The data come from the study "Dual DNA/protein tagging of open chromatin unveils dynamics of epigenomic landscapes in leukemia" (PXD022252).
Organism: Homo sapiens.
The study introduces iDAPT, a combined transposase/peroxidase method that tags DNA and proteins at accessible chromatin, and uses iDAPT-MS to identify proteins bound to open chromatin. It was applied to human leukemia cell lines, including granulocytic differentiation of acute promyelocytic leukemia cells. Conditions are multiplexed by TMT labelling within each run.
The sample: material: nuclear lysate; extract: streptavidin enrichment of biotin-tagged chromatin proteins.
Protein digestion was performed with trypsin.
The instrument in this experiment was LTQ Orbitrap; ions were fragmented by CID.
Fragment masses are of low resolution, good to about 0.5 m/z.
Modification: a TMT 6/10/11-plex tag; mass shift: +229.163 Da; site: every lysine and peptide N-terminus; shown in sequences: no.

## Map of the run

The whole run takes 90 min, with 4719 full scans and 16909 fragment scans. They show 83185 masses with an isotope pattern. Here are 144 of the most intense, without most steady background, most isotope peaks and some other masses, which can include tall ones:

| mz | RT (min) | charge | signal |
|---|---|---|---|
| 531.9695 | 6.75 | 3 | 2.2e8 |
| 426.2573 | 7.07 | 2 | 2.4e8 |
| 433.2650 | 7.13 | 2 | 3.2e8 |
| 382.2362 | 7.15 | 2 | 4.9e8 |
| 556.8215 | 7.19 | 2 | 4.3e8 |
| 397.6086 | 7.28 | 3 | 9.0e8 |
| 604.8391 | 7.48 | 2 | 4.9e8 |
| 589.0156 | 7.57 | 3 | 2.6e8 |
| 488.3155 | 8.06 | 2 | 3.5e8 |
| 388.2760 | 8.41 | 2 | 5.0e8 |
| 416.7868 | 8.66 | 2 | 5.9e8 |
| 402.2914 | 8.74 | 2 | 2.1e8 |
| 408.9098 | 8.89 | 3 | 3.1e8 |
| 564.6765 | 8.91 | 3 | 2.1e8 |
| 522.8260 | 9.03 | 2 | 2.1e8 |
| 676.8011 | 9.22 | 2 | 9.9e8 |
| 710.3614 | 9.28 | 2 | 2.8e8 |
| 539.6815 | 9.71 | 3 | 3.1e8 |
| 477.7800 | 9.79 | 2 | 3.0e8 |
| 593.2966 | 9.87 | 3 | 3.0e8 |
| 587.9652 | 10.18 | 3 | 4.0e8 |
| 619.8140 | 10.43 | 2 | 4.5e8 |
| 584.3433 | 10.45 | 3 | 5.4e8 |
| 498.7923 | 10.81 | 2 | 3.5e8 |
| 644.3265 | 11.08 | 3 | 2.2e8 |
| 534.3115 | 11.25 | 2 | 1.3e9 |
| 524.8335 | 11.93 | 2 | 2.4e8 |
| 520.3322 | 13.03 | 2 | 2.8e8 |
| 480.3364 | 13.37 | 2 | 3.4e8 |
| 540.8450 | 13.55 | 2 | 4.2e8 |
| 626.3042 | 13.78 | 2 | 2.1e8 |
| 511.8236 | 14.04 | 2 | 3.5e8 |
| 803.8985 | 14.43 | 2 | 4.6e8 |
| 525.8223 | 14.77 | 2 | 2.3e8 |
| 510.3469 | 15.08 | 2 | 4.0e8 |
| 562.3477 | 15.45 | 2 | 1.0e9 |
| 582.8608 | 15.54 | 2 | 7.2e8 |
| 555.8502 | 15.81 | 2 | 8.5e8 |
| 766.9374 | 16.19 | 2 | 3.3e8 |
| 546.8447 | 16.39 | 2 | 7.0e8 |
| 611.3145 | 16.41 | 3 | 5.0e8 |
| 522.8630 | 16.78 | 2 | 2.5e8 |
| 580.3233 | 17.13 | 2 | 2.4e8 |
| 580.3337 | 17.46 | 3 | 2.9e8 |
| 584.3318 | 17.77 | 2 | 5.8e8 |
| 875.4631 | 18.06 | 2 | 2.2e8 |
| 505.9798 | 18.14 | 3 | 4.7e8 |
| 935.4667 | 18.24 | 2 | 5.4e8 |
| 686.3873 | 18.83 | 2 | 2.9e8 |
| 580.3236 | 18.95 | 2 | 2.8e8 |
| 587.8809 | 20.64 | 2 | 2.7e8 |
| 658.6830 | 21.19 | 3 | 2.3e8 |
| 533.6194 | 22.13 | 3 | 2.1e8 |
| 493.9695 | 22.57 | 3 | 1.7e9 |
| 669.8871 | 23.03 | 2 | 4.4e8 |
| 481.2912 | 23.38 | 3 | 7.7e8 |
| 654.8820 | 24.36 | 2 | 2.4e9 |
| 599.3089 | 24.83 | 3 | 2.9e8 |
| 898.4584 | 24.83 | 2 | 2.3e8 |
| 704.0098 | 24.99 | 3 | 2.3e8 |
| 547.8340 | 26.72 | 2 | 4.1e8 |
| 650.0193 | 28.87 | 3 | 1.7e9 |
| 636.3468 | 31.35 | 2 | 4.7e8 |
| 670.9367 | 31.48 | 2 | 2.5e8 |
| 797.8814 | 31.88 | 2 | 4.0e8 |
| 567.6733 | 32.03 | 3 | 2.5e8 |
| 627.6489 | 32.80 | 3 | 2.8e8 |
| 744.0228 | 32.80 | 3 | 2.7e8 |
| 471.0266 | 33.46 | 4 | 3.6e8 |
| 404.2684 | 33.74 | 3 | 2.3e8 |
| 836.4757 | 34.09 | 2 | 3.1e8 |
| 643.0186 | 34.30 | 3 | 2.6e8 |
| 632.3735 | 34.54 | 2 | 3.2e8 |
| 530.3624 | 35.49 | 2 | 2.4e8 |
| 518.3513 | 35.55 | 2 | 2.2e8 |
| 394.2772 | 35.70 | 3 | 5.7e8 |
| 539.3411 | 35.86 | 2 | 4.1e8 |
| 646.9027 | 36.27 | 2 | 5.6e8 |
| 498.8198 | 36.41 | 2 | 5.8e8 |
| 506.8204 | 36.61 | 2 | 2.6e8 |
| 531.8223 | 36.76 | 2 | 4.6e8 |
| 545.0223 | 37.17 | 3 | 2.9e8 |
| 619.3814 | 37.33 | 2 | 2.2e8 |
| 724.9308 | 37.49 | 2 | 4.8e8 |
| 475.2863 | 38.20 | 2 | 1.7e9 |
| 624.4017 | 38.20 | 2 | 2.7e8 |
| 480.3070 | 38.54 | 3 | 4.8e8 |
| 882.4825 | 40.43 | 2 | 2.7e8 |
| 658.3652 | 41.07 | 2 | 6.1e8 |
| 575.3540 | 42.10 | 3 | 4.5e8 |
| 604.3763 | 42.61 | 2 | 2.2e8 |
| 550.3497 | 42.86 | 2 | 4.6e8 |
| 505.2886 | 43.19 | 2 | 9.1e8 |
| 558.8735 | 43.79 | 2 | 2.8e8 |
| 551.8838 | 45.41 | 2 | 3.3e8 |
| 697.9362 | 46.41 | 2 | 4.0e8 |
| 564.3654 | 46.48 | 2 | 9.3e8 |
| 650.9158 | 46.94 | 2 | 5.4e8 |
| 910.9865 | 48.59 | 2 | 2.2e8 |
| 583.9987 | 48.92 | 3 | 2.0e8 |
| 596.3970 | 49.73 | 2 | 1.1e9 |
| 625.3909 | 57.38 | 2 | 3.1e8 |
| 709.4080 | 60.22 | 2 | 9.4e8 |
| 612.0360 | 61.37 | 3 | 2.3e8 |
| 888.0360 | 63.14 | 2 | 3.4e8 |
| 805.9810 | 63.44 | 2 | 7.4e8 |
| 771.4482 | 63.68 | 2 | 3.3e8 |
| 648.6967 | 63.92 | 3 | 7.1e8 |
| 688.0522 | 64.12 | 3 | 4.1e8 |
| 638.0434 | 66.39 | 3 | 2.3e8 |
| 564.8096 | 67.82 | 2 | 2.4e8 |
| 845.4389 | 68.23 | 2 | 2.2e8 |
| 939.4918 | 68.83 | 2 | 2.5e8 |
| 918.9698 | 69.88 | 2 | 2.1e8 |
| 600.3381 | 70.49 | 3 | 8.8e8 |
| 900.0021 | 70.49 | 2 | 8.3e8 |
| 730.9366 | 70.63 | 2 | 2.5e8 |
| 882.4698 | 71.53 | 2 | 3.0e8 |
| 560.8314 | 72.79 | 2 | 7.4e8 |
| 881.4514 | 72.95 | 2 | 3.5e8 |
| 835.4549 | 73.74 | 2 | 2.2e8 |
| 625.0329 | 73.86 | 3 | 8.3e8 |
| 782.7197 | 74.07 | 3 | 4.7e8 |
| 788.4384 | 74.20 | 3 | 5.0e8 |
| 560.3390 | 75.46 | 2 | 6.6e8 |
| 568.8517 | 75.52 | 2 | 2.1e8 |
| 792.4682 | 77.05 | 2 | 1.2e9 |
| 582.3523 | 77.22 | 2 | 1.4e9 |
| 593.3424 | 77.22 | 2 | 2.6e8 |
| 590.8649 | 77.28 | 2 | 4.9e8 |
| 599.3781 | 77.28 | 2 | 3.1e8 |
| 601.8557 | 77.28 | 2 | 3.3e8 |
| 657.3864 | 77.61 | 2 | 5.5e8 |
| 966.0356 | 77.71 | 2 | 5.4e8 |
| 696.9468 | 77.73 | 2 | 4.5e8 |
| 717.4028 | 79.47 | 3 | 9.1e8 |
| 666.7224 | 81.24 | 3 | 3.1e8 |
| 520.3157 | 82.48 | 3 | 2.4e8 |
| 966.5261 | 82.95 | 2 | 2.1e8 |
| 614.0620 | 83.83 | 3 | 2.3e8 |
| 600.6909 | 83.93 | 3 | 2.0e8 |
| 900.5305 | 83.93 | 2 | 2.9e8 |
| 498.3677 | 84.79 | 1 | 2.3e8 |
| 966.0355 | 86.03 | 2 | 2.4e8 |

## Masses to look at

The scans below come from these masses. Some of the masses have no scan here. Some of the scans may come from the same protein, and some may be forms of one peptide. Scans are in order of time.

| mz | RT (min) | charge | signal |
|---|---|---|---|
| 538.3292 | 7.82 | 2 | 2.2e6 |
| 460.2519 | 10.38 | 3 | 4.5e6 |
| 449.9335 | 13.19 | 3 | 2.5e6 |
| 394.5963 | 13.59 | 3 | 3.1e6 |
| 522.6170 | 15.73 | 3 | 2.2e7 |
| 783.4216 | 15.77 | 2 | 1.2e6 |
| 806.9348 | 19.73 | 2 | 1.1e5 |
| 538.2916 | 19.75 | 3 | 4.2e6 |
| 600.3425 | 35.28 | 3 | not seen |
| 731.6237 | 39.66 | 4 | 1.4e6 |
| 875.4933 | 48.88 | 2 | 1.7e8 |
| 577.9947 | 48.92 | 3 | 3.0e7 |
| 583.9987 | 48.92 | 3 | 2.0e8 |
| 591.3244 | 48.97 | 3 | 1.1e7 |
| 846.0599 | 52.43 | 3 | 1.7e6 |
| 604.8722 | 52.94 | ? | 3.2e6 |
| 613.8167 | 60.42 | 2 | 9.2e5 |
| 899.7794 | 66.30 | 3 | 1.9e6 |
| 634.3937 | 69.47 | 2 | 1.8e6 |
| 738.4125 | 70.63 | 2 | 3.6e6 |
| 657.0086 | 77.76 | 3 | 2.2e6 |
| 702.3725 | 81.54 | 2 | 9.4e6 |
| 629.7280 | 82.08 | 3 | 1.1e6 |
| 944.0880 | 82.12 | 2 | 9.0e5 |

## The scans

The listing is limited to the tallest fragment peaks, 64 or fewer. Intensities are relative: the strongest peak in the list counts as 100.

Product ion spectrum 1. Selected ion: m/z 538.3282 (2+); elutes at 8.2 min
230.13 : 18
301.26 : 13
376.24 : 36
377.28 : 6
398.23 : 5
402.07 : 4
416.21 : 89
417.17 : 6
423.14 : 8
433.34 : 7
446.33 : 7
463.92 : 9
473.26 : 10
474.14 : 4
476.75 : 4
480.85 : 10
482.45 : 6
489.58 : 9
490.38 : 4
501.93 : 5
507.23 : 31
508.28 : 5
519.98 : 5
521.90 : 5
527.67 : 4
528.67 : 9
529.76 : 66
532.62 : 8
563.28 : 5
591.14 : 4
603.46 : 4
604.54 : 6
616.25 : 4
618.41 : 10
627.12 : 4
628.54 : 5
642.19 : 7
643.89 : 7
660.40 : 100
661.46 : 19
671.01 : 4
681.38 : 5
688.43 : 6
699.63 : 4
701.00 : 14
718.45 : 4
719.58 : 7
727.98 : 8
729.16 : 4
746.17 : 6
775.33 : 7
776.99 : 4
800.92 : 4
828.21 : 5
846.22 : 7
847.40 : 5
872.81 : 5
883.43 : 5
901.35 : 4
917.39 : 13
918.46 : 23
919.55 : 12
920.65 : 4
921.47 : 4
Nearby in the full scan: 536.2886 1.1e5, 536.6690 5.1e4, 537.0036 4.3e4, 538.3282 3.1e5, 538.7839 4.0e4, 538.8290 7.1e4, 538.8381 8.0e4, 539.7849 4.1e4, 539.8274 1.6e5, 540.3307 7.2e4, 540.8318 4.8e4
Best match: ADGLGGK
Conf.: 75%
Lower-ranked matches: other (confidence 25%)
From: Forkhead box protein G1 (FOXG1, P55316), if the peptide is right
Marked peaks: 301.26 -> b1; 376.24 -> y1; 377.28 -> y1 isotope; 398.23 -> b2-H2O; 416.21 -> b2; 417.17 -> b2 isotope; 433.34 -> y2; 473.26 -> b3; 474.14 -> b3 isotope; 529.76 -> p-H2O²⁺; 603.46 -> y4; 660.40 -> y5; 661.46 -> y5 isotope; 775.33 -> y6

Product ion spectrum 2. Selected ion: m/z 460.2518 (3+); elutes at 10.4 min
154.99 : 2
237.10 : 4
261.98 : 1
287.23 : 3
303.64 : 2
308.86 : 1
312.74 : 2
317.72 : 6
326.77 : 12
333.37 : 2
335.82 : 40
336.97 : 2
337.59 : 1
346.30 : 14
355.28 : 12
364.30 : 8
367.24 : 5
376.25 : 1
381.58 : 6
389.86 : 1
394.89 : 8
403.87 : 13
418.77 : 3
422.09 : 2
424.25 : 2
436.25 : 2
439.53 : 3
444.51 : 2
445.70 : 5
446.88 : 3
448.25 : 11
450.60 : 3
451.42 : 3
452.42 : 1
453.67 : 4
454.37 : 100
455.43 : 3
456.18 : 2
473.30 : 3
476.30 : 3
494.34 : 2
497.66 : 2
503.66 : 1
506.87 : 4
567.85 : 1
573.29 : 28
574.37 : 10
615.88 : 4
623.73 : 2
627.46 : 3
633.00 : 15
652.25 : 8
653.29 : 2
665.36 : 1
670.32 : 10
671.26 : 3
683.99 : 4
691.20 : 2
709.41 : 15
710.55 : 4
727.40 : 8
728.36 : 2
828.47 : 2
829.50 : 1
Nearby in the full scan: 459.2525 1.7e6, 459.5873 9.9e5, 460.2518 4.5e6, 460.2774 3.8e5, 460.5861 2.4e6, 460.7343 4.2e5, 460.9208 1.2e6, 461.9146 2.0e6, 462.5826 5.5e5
Best match: HSPTGPPGFPR
Conf.: 99%
From: RNA-binding protein 10 (RBM10, P98175)
Marked peaks: 287.23 -> y5²⁺; 326.77 -> b4²⁺; 335.82 -> y6²⁺; 346.30 -> b5-H2O²⁺; 355.28 -> b5²⁺; 364.30 -> y7²⁺; 367.24 -> b1; 394.89 -> b6-H2O²⁺; 403.87 -> b6²⁺; 436.25 -> b2-H2O; 476.30 -> y4; 506.87 -> y10²⁺; 573.29 -> y5; 574.37 -> y5 isotope; 670.32 -> y6; 671.26 -> y6 isotope; 709.41 -> b5; 710.55 -> b5 isotope; 727.40 -> y7; 728.36 -> y7 isotope; 828.47 -> y8; 829.50 -> y8 isotope

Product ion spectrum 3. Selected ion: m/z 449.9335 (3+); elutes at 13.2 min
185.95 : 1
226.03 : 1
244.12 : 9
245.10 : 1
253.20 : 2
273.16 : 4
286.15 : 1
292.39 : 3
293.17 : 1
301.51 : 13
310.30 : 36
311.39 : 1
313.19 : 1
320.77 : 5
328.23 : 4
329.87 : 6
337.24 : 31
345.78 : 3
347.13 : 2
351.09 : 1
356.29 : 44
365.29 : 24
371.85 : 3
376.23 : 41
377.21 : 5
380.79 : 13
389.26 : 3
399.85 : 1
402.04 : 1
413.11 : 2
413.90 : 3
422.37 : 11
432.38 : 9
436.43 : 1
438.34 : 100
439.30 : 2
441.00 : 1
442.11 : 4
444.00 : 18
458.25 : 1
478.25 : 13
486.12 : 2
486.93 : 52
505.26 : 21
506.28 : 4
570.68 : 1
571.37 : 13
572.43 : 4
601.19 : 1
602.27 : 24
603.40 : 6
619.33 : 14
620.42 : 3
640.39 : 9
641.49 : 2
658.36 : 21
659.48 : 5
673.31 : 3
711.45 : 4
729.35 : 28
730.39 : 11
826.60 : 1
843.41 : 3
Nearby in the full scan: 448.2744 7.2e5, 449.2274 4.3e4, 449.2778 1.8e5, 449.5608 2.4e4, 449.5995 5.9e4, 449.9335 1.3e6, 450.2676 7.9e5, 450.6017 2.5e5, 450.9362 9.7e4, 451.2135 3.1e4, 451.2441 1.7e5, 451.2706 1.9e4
Best match: LVESANEK
Conf.: 99%
From: Histone-lysine N-methyltransferase 2D (KMT2D, O14686)
Marked peaks: 310.30 -> y3²⁺; 320.77 -> b4-H2O²⁺; 329.87 -> b4²⁺; 345.78 -> y4²⁺; 356.29 -> b5-H2O²⁺; 365.29 -> b5²⁺; 376.23 -> y1; 377.21 -> y1 isotope; 389.26 -> y5²⁺; 422.37 -> b6²⁺; 444.00 -> p-H2O³⁺; 478.25 -> b7-H2O²⁺ or b7-NH3²⁺; 486.93 -> b7²⁺; 505.26 -> y2; 506.28 -> y2 isotope; 571.37 -> b3; 572.43 -> b3 isotope; 602.27 -> y3-NH3; 603.40 -> y3-NH3 isotope; 619.33 -> y3; 620.42 -> y3 isotope; 640.39 -> b4-H2O; 641.49 -> b4-H2O isotope; 658.36 -> b4; 659.48 -> b4 isotope; 673.31 -> y4-NH3; 711.45 -> b5-H2O; 729.35 -> b5; 730.39 -> b5 isotope; 843.41 -> b6

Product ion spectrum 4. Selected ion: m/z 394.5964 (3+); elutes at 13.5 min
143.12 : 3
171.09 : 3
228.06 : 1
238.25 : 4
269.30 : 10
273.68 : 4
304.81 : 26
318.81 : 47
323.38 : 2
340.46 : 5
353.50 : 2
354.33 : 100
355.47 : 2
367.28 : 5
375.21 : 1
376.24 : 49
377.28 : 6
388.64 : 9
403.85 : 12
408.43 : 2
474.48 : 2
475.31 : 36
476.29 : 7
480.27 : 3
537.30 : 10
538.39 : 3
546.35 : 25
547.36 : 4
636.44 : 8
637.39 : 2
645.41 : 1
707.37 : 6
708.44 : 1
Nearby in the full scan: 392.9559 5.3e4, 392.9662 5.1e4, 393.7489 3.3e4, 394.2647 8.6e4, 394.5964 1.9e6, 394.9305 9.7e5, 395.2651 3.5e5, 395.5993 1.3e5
Best match: GVLHAVK
Conf.: 85%
Lower-ranked matches: other (confidence 15%)
From: Enolase 1 (ENO1, P00924, Saccharomyces cerevisiae), a common contaminant
Marked peaks: 238.25 -> y2²⁺; 273.68 -> y3²⁺; 318.81 -> b4²⁺; 354.33 -> b5²⁺; 376.24 -> y1; 377.28 -> y1 isotope; 388.64 -> p-H2O³⁺; 403.85 -> b6²⁺; 475.31 -> y2; 476.29 -> y2 isotope; 546.35 -> y3; 547.36 -> y3 isotope; 636.44 -> b4; 637.39 -> b4 isotope; 707.37 -> b5; 708.44 -> b5 isotope

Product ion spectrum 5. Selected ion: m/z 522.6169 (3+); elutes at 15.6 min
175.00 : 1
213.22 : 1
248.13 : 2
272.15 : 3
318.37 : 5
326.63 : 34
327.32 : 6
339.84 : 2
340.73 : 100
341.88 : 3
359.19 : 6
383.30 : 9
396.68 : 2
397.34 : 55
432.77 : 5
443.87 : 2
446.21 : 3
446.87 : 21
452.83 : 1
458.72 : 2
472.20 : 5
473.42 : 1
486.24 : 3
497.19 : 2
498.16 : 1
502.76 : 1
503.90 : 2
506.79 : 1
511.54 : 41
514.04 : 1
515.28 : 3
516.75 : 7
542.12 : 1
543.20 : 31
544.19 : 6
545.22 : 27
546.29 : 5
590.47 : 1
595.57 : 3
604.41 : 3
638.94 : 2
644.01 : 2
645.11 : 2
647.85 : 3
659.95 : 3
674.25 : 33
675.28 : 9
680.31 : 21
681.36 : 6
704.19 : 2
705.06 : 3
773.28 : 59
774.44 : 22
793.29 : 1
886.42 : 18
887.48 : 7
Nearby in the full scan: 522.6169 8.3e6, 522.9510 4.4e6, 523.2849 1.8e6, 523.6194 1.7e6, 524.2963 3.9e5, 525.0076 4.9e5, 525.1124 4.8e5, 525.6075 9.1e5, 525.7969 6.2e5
Best match: QNAHIVEWSPR
Conf.: 99%
From: p21-activated protein kinase-interacting protein 1 (PAK1IP1, Q9NWT1)
Marked peaks: 272.15 -> y2; 340.73 -> b4²⁺; 359.19 -> y3; 397.34 -> b5²⁺; 446.87 -> b6²⁺; 472.20 -> b2; 511.54 -> b7²⁺; 515.28 -> a3; 543.20 -> b3; 544.19 -> b3 isotope; 545.22 -> y4; 546.29 -> y4 isotope; 604.41 -> b8²⁺; 647.85 -> b9²⁺; 674.25 -> y5; 675.28 -> y5 isotope; 680.31 -> b4; 681.36 -> b4 isotope; 773.28 -> y6; 774.44 -> y6 isotope; 886.42 -> y7; 887.48 -> y7 isotope

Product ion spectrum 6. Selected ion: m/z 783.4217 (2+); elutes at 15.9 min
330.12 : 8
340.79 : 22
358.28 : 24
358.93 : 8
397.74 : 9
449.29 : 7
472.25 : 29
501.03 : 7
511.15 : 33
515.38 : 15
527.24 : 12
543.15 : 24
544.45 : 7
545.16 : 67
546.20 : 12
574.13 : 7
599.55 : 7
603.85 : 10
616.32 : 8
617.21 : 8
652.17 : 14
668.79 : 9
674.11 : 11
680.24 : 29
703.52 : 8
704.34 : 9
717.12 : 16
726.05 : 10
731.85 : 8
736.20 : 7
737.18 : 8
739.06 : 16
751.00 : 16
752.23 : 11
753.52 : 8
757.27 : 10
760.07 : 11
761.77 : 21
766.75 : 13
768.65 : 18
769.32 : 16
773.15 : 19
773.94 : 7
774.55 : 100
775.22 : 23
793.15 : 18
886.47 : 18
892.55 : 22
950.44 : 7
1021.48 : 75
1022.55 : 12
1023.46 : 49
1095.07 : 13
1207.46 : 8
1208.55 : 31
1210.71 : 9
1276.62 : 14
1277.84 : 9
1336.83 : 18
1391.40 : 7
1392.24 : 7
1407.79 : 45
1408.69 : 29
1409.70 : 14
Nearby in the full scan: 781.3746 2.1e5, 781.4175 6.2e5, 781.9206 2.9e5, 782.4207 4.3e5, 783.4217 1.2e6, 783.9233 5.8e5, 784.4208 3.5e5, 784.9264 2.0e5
Same neutral mass as scan 5, in a different charge state and at about the same time. Shared peaks include scan 5's b3, b4, b7²⁺, y3, y4, y5, y6 and y7.
Best match: QNAHIVEWSPR
Conf.: 99%
From: p21-activated protein kinase-interacting protein 1 (PAK1IP1, Q9NWT1)
Marked peaks: 330.12 -> a1; 358.28 -> b1; 358.93 -> y3; 472.25 -> b2; 511.15 -> b7²⁺; 515.38 -> a3; 527.24 -> y4-H2O; 543.15 -> b3; 545.16 -> y4; 546.20 -> y4 isotope; 652.17 -> a4; 674.11 -> y5; 680.24 -> b4; 773.15 -> y6; 774.55 -> p-H2O²⁺; 886.47 -> y7; 892.55 -> b6; 1021.48 -> b7; 1022.55 -> b7 isotope; 1023.46 -> y8; 1207.46 -> b8; 1208.55 -> y10; 1276.62 -> b9-H2O

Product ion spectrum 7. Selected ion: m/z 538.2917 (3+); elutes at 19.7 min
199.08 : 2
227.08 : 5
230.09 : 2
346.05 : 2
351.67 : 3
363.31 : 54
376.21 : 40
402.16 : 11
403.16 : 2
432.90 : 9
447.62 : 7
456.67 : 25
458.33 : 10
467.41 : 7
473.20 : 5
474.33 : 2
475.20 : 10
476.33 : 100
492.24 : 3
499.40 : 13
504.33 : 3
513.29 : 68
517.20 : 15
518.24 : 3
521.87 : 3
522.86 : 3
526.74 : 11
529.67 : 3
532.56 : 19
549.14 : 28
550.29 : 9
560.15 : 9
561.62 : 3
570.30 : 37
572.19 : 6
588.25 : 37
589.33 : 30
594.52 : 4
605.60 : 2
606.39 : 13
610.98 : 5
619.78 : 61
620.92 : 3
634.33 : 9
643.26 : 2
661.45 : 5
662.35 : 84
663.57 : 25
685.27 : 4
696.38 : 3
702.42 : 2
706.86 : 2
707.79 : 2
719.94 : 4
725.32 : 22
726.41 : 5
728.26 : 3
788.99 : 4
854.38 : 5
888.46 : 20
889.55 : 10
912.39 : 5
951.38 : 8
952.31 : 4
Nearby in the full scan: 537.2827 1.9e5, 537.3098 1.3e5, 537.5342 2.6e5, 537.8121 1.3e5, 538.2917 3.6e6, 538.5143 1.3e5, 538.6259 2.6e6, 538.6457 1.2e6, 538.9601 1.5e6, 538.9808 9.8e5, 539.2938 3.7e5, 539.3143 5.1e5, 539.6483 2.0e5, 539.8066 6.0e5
Best match: VYGIPEHADNLR
Conf.: 99%
From: Neutral alpha-glucosidase AB (GANAB, Q14697)
Marked peaks: 363.31 -> y6²⁺; 402.16 -> y3; 403.16 -> y3 isotope; 475.20 -> b2-NH3; 476.33 -> y8²⁺; 492.24 -> b2; 513.29 -> b7²⁺; 517.20 -> y4; 518.24 -> y4 isotope; 549.14 -> b3 or b8²⁺; 588.25 -> y5; 606.39 -> b9²⁺; 634.33 -> a4 or y11-NH3²⁺; 662.35 -> b4; 719.94 -> b11²⁺; 725.32 -> y6; 726.41 -> y6 isotope; 854.38 -> y7; 888.46 -> b6; 889.55 -> b6 isotope; 951.38 -> y8; 952.31 -> y8 isotope

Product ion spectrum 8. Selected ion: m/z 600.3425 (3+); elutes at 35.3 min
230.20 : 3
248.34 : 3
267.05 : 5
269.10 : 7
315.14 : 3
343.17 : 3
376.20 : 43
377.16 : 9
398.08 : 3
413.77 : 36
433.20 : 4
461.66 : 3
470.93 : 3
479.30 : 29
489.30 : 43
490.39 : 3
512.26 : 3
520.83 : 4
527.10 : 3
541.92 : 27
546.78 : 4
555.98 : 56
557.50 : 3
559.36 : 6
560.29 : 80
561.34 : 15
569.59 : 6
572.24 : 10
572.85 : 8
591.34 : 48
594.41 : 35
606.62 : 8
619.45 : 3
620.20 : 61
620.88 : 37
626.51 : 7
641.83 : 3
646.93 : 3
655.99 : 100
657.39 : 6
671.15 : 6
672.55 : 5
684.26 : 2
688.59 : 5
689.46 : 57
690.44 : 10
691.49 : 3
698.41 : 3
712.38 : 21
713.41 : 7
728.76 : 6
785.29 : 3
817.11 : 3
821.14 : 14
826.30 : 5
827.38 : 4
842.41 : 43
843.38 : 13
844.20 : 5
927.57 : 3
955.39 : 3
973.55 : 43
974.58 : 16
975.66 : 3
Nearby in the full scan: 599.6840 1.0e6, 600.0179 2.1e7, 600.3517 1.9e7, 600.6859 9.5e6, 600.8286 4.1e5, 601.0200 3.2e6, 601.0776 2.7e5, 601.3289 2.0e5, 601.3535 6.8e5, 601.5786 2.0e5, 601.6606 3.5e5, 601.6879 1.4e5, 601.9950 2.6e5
Best match: IIAEGEMHEAIK
Conf.: 99%
From: Importin-5 (IPO5, O00410)
Marked peaks: 343.17 -> b1; 376.20 -> y1; 377.16 -> y1 isotope; 413.77 -> y5²⁺; 479.30 -> y6²⁺; 489.30 -> y2; 490.39 -> y2 isotope; 555.98 -> b8²⁺; 560.29 -> y3; 561.34 -> y3 isotope; 572.24 -> y8²⁺; 594.41 -> p-H2O³⁺; 620.20 -> b9²⁺; 655.99 -> b10²⁺; 689.46 -> y4; 690.44 -> y4 isotope; 712.38 -> b11²⁺; 842.41 -> b6; 843.38 -> b6 isotope; 973.55 -> b7; 974.58 -> b7 isotope

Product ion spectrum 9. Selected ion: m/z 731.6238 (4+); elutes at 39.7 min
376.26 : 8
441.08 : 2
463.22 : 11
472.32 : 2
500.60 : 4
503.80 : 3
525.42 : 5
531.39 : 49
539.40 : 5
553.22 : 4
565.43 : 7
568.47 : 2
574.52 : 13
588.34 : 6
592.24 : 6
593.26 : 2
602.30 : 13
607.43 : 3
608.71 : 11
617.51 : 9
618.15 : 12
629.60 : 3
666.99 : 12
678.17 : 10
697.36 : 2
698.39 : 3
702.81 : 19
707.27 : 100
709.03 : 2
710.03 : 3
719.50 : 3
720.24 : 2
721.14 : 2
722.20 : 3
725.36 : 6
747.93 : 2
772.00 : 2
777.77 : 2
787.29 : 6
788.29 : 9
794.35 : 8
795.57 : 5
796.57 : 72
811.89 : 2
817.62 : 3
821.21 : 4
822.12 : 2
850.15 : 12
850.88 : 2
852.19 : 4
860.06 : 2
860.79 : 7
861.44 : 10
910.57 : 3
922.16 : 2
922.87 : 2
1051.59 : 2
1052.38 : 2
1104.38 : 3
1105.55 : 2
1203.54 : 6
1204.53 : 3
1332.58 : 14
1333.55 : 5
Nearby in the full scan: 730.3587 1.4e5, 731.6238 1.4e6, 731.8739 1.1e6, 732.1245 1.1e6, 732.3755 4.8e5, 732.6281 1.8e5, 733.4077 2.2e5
Best match: LEGPVS[Phospho]PDVEPGKEETEESK
Conf.: 95%
From: Histone-lysine N-methyltransferase 2D (KMT2D, O14686)
Marked peaks: 376.26 -> y1; 463.22 -> y2; 531.39 -> y10³⁺; 574.52 -> y11³⁺; 592.24 -> y3; 593.26 -> y3 isotope; 602.30 -> b9²⁺; 618.15 -> b10-H3PO4²⁺; 666.99 -> b10²⁺; 678.17 -> y14³⁺; 707.27 -> p-H3PO4⁴⁺; 719.50 -> y8²⁺; 725.36 -> b5; 794.35 -> b6-H3PO4; 796.57 -> y10²⁺; 861.44 -> y11²⁺ or y19³⁺; 910.57 -> y12²⁺; 1104.38 -> b8; 1105.55 -> b9-H3PO4; 1203.54 -> b9; 1204.53 -> b9 isotope; 1332.58 -> b10; 1333.55 -> b10 isotope

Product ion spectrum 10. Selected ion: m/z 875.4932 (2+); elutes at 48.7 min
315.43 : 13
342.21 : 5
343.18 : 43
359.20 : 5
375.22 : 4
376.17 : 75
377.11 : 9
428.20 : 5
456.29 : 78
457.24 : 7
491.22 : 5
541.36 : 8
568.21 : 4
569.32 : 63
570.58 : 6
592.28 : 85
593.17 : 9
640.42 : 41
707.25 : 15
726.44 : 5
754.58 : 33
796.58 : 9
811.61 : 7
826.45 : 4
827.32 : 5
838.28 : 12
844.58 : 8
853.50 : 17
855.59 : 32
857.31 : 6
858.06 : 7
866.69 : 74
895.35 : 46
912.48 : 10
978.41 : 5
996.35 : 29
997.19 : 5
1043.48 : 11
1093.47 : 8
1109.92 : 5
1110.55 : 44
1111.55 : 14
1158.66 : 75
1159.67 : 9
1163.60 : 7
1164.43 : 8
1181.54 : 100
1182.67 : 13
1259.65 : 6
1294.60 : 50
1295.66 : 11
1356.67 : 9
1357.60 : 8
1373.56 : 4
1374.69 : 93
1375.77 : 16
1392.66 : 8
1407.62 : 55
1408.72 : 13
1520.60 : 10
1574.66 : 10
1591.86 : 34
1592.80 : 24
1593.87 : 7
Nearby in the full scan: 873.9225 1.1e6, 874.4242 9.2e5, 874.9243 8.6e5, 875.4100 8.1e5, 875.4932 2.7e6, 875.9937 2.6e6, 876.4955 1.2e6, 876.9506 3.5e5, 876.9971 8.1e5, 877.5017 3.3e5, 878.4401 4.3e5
Best match: ILIANTGMDTDK
Conf.: 99%
From: T-complex protein 1 subunit beta (CCT2, P78371)
Marked peaks: 315.43 -> a1; 343.18 -> b1; 359.20 -> y1-NH3; 376.17 -> y1; 377.11 -> y1 isotope; 428.20 -> a2; 456.29 -> b2; 457.24 -> b2 isotope; 491.22 -> y2; 541.36 -> a3; 569.32 -> b3; 592.28 -> y3; 593.17 -> y3 isotope; 640.42 -> b4; 707.25 -> y4; 726.44 -> a5; 754.58 -> b5; 838.28 -> y5; 855.59 -> b6; 866.69 -> p-H2O²⁺; 895.35 -> y6; 912.48 -> b7; 978.41 -> y7-H2O; 996.35 -> y7; 997.19 -> y7 isotope; 1043.48 -> b8; 1093.47 -> y8-NH3; 1110.55 -> y8; 1111.55 -> y8 isotope; 1158.66 -> b9; 1159.67 -> b9 isotope; 1163.60 -> y9-H2O; 1164.43 -> y9-NH3; 1181.54 -> y9; 1182.67 -> y9 isotope; 1259.65 -> b10; 1294.60 -> y10; 1295.66 -> y10 isotope; 1356.67 -> b11-H2O; 1374.69 -> b11; 1375.77 -> b11 isotope; 1407.62 -> y11; 1408.72 -> y11 isotope

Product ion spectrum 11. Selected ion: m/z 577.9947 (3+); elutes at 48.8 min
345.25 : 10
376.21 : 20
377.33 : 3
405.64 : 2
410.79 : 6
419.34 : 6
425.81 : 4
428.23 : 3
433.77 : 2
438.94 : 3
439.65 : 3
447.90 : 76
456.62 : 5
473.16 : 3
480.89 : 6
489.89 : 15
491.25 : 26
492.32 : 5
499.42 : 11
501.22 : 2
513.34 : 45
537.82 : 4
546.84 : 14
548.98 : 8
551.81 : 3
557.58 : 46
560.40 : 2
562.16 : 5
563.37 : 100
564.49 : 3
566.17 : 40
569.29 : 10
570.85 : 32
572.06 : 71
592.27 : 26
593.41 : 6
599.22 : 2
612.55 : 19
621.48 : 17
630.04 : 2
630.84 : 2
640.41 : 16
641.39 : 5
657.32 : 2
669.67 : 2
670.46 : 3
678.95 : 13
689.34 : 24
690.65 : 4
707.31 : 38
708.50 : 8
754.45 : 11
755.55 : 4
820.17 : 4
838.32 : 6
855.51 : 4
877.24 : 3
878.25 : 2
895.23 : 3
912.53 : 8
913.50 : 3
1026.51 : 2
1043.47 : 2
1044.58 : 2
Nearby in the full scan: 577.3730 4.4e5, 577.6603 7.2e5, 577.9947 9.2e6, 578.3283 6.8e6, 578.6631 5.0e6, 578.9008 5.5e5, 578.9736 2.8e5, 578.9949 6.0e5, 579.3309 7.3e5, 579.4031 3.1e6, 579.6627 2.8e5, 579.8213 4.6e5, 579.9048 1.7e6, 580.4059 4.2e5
Against scan 10, this peptide measures about 18.01 Da lighter. The peaks in common include scan 10's b4, b5, b6, b7, b8, y1, y2 and y3. Shifted by that mass: that scan's y4 to 689.34.
Best match: ILIANTGMD[Dehydrated]TDK
Conf.: 65%
Lower-ranked matches: other (confidence 35%)
From: T-complex protein 1 subunit beta (CCT2, P78371), if the peptide is right
Marked peaks: 345.25 -> y4²⁺; 376.21 -> y1; 377.33 -> y1 isotope; 447.90 -> b7-H2O²⁺; 489.89 -> y7²⁺; 491.25 -> y2; 492.32 -> y2 isotope; 513.34 -> b8-H2O²⁺; 546.84 -> y8²⁺; 569.29 -> b3; 570.85 -> b9²⁺; 572.06 -> p-H2O³⁺; 592.27 -> y3; 593.41 -> y3 isotope; 621.48 -> b10²⁺; 640.41 -> b4; 641.39 -> b4 isotope; 678.95 -> b11²⁺; 689.34 -> y4; 754.45 -> b5; 755.55 -> b5 isotope; 855.51 -> b6; 912.53 -> b7; 913.50 -> b7 isotope; 1026.51 -> b8-NH3; 1043.47 -> b8

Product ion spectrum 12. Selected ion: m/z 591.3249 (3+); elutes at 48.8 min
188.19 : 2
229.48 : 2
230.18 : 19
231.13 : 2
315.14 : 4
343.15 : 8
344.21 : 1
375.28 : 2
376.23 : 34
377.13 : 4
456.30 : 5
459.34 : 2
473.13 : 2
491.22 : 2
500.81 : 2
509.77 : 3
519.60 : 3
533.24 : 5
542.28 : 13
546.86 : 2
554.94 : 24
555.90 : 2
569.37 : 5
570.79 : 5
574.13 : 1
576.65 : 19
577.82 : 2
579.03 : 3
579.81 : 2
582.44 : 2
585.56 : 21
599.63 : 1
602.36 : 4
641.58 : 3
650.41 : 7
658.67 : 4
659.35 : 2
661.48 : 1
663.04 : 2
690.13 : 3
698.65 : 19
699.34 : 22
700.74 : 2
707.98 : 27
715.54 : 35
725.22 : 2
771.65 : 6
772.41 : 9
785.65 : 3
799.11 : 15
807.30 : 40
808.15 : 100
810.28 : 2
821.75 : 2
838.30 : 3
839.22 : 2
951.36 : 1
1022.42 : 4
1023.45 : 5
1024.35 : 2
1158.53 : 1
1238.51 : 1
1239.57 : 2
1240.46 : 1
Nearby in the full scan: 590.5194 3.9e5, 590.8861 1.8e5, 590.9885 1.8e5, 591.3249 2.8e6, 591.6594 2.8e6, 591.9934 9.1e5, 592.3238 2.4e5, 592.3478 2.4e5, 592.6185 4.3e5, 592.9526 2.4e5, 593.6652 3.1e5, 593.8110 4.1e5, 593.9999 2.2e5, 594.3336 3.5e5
Compared with scan 10, the neutral mass is about 21.98 Da heavier. Shared peaks include that scan's b1, b2, b3, y1 and y2.
Best match: ILIANTGMDTDK + a sodium ion in place of a proton (+21.982 Da) (site open)
Conf.: 90%
From: T-complex protein 1 subunit beta (CCT2, P78371)
Marked peaks: 315.14 -> a1; 343.15 -> b1; 376.23 -> y1; 377.13 -> y1 isotope; 456.30 -> b2; 491.22 -> y2; 509.77 -> y7²⁺; 569.37 -> b3; 585.56 -> p-H2O³⁺; 602.36 -> y9²⁺; 641.58 -> b10²⁺; 658.67 -> y10²⁺; 699.34 -> b11²⁺; 715.54 -> y11²⁺

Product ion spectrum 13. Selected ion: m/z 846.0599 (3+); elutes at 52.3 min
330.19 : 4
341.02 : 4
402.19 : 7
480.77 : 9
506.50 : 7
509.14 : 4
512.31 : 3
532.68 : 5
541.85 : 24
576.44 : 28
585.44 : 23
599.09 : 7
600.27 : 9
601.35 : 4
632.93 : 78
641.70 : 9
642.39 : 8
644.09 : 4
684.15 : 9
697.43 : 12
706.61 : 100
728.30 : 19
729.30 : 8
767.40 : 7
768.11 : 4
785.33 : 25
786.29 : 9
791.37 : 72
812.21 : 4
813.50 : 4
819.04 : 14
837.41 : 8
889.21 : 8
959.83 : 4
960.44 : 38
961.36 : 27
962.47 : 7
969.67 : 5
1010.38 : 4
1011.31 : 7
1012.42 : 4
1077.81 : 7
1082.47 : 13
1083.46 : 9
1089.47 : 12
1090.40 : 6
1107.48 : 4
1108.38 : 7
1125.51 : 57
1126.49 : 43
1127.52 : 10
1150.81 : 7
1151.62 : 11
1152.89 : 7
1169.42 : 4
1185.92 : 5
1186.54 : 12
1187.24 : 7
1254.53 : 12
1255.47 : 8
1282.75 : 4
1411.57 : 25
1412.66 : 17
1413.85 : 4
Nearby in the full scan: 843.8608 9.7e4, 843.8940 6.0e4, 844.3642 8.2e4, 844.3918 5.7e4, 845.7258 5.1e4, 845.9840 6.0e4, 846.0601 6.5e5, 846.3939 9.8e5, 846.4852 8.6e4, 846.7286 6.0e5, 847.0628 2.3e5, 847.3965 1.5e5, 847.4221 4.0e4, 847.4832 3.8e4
Best match: GDPTGAGPEASLEPGADSVSM[Oxidation]QAF
Conf.: 90%
From: RNA-binding protein 10 (RBM10, P98175)
Marked peaks: 402.19 -> b2; 512.31 -> y4; 541.85 -> b10²⁺; 585.44 -> b11²⁺; 599.09 -> y5; 600.27 -> b4; 601.35 -> b4 isotope; 632.93 -> b12-H2O²⁺; 641.70 -> b12²⁺; 697.43 -> b13-H2O²⁺; 706.61 -> b13²⁺; 728.30 -> b6; 729.30 -> b6 isotope; 785.33 -> y7 or b7; 819.04 -> b16²⁺; 960.44 -> b19-H2O²⁺; 1082.47 -> b10; 1083.46 -> b10 isotope; 1107.48 -> y11-H2O; 1108.38 -> y11-NH3; 1125.51 -> y11; 1126.49 -> y11 isotope; 1169.42 -> b11; 1186.54 -> b23²⁺; 1254.53 -> y12; 1255.47 -> y12 isotope; 1411.57 -> b13; 1412.66 -> b13 isotope

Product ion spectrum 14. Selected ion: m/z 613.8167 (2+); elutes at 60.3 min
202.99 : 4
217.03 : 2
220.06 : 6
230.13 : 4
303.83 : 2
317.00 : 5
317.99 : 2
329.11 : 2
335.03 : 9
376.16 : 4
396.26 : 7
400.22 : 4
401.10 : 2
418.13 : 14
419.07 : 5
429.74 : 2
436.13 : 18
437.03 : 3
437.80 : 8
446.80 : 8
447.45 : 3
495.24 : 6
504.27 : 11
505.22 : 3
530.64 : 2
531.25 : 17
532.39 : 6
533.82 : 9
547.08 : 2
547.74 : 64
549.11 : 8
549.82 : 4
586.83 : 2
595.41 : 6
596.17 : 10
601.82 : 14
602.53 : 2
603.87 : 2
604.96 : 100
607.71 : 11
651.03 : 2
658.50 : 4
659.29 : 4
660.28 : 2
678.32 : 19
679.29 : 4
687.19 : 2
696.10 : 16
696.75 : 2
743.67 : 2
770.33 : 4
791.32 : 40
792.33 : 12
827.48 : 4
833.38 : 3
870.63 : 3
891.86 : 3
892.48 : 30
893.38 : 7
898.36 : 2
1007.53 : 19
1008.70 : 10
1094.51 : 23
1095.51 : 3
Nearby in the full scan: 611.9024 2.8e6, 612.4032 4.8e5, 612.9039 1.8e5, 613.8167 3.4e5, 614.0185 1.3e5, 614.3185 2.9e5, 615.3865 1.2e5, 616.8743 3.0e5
Best match: VAMFLTDSN
Conf.: 99%
From: Lysine--tRNA ligase (KARS1, Q15046)
Marked peaks: 202.99 -> y2-NH3; 220.06 -> y2; 317.00 -> y3-H2O; 329.11 -> b1; 335.03 -> y3; 400.22 -> b2; 418.13 -> y4-H2O; 436.13 -> y4; 437.03 -> y4 isotope; 531.25 -> b3; 532.39 -> b3 isotope; 549.11 -> y5; 604.96 -> p-H2O²⁺; 678.32 -> b4; 696.10 -> y6; 791.32 -> b5; 792.33 -> b5 isotope; 892.48 -> b6; 893.38 -> b6 isotope; 898.36 -> y8; 1007.53 -> b7; 1008.70 -> b7 isotope; 1094.51 -> b8; 1095.51 -> b8 isotope

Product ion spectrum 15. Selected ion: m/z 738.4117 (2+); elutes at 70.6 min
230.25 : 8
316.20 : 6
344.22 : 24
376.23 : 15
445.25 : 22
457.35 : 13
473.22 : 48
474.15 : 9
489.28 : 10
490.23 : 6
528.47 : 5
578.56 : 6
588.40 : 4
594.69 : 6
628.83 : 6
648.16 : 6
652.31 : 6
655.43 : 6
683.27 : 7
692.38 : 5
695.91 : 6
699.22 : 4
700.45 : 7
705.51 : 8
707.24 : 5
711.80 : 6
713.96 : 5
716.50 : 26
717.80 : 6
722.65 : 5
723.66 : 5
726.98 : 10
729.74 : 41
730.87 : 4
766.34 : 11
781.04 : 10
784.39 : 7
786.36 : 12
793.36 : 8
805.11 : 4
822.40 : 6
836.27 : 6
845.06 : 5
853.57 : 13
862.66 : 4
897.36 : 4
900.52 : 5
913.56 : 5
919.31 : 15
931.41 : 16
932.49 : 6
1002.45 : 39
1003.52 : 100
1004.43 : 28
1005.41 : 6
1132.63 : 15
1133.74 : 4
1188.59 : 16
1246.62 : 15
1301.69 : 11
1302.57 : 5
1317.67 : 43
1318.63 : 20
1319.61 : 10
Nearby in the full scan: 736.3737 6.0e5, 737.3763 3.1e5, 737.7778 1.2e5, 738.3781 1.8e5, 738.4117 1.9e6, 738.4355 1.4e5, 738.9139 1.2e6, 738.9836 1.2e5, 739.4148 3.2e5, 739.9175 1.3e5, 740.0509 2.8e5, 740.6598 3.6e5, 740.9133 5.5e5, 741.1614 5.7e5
Best match: NEPLTFAWLR
Conf.: 99%
From: ATP-dependent RNA helicase SUPV3L1, mitochondrial (SUPV3L1, Q8IYB8)
Marked peaks: 316.20 -> a1; 344.22 -> b1; 445.25 -> a2; 473.22 -> b2; 655.43 -> a4; 683.27 -> b4; 692.38 -> y5; 729.74 -> p-H2O²⁺; 766.34 -> b5-H2O; 784.39 -> b5; 793.36 -> y6; 913.56 -> b6-H2O; 931.41 -> b6; 932.49 -> b6 isotope; 1002.45 -> b7; 1003.52 -> y8; 1004.43 -> y8 isotope; 1132.63 -> y9; 1133.74 -> y9 isotope; 1188.59 -> b8; 1301.69 -> b9; 1302.57 -> b9 isotope

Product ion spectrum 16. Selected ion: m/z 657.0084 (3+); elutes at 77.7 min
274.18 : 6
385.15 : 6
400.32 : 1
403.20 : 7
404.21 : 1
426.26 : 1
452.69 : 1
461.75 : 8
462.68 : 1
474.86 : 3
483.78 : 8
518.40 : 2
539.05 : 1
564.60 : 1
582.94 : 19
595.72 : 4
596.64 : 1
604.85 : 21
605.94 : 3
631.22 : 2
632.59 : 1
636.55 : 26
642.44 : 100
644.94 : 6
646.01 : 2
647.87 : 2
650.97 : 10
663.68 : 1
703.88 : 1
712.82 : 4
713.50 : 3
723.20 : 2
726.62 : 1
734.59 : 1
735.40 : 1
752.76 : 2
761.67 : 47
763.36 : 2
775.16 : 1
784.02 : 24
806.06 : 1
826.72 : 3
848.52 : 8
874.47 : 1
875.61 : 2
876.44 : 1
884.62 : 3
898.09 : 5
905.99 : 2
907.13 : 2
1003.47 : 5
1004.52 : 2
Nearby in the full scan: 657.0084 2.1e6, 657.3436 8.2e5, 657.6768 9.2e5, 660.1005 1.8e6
Best match: not identified

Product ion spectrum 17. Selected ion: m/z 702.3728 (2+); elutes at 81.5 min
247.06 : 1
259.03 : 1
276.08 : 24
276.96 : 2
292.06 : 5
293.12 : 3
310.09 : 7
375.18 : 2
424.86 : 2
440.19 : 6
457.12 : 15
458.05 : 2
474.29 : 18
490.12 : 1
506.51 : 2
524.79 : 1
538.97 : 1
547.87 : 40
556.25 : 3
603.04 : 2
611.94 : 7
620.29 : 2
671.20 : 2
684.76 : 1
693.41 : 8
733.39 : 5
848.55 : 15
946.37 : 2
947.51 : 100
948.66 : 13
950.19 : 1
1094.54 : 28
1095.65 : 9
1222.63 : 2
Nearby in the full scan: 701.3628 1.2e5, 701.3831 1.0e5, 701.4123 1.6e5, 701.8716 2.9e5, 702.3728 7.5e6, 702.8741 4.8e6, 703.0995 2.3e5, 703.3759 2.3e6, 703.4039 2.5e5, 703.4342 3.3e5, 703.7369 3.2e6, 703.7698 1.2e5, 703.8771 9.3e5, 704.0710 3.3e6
Best match: LYNLDVFQY
Conf.: 99%
From: Neutral alpha-glucosidase AB (GANAB, Q14697)
Marked peaks: 292.06 -> y2-H2O; 310.09 -> y2; 440.19 -> y3-NH3; 457.12 -> y3; 458.05 -> y3 isotope; 556.25 -> y4; 620.29 -> b3; 693.41 -> p-H2O²⁺; 733.39 -> b4; 848.55 -> b5; 947.51 -> b6; 948.66 -> b6 isotope; 1094.54 -> b7; 1095.65 -> b7 isotope; 1222.63 -> b8

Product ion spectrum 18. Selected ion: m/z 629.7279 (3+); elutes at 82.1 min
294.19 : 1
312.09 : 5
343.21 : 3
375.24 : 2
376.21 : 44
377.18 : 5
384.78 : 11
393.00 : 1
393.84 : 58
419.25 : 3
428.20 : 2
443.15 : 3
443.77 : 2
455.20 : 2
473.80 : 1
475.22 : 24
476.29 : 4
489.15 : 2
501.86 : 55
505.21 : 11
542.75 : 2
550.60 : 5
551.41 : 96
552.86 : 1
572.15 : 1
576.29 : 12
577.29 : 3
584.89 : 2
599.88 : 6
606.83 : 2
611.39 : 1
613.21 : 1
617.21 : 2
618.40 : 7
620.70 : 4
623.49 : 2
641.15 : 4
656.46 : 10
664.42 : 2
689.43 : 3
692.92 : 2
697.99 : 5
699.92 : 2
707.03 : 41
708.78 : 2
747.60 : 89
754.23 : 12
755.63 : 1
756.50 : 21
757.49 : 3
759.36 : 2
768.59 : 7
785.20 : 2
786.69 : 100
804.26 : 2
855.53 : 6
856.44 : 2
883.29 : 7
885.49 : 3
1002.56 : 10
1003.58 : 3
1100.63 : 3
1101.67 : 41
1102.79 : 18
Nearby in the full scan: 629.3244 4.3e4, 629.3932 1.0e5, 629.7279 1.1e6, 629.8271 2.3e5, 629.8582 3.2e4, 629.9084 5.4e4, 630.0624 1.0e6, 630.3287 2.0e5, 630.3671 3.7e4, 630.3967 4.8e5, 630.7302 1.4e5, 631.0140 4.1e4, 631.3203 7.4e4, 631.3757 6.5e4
Best match: IPNTSLFVPLTVK
Conf.: 99%
From: ATP-dependent RNA helicase SUPV3L1, mitochondrial (SUPV3L1, Q8IYB8)
Marked peaks: 343.21 -> b1; 376.21 -> y1; 377.18 -> y1 isotope; 393.84 -> y5²⁺; 419.25 -> b6-H2O²⁺; 475.22 -> y2; 476.29 -> y2 isotope; 501.86 -> b7²⁺; 551.41 -> b8²⁺; 576.29 -> y3; 577.29 -> y3 isotope; 599.88 -> b9²⁺; 656.46 -> b10²⁺; 689.43 -> y4; 697.99 -> b11-H2O²⁺; 707.03 -> b11²⁺; 747.60 -> b12-H2O²⁺; 756.50 -> b12²⁺; 768.59 -> y5-H2O; 786.69 -> y5; 855.53 -> b6; 856.44 -> b6 isotope; 885.49 -> y6; 1002.56 -> b7; 1003.58 -> b7 isotope; 1101.67 -> b8; 1102.79 -> b8 isotope

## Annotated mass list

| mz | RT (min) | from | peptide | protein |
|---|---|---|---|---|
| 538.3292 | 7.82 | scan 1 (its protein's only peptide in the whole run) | ADGLGGK (uncertain) | FOXG1, if the peptide is right (rests on one peptide) |
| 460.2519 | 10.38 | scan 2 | HSPTGPPGFPR | RBM10 |
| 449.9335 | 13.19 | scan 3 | LVESANEK | KMT2D |
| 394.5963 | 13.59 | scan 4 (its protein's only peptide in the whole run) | GVLHAVK | ENO1 of Saccharomyces cerevisiae, a contaminant (rests on one peptide) |
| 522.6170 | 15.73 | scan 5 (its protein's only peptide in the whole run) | QNAHIVEWSPR | PAK1IP1 (rests on one peptide) |
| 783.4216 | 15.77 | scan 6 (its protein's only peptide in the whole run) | QNAHIVEWSPR | PAK1IP1 (rests on one peptide) |
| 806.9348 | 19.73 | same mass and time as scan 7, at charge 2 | VYGIPEHADNLR | GANAB |
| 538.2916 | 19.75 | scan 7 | VYGIPEHADNLR | GANAB |
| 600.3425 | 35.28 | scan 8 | IIAEGEMHEAIK | IPO5 |
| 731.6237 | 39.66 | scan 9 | LEGPVS[Phospho]PDVEPGKEETEESK | KMT2D |
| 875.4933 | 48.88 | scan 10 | ILIANTGMDTDK | CCT2 |
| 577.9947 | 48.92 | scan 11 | ILIANTGMD[Dehydrated]TDK (uncertain) | CCT2, if the peptide is right |
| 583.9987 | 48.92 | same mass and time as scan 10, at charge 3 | ILIANTGMDTDK | CCT2 |
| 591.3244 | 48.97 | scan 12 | ILIANTGMDTDK + a sodium ion in place of a proton (+21.982 Da) (site open) | CCT2 |
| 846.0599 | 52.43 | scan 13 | GDPTGAGPEASLEPGADSVSM[Oxidation]QAF | RBM10 |
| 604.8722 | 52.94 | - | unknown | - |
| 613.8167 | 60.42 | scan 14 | VAMFLTDSN | KARS1 |
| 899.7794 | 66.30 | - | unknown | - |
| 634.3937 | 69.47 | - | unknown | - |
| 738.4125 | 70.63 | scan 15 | NEPLTFAWLR | SUPV3L1 |
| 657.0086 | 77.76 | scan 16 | unknown | - |
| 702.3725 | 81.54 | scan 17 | LYNLDVFQY | GANAB |
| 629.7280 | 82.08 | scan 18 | IPNTSLFVPLTVK | SUPV3L1 |
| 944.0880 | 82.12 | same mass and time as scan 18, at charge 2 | IPNTSLFVPLTVK | SUPV3L1 |

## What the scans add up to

- Scans 2 and 13: 2 peptides of RNA-binding protein 10 (RBM10, P98175). These scans cover residues 88-98 and 473-496 of its 930 residues.
- Scans 3 and 9: 2 peptides of Histone-lysine N-methyltransferase 2D (KMT2D, O14686). These scans cover residues 1666-1685 and 3072-3079 of its 5537 residues.
- Scans 7 and 17: 2 peptides of Neutral alpha-glucosidase AB (GANAB, Q14697). These scans cover residues 256-267 and 279-287 of its 944 residues.
- Scans 15 and 18: 2 peptides of ATP-dependent RNA helicase SUPV3L1, mitochondrial (SUPV3L1, Q8IYB8). These scans cover residues 58-70 and 600-609 of its 786 residues.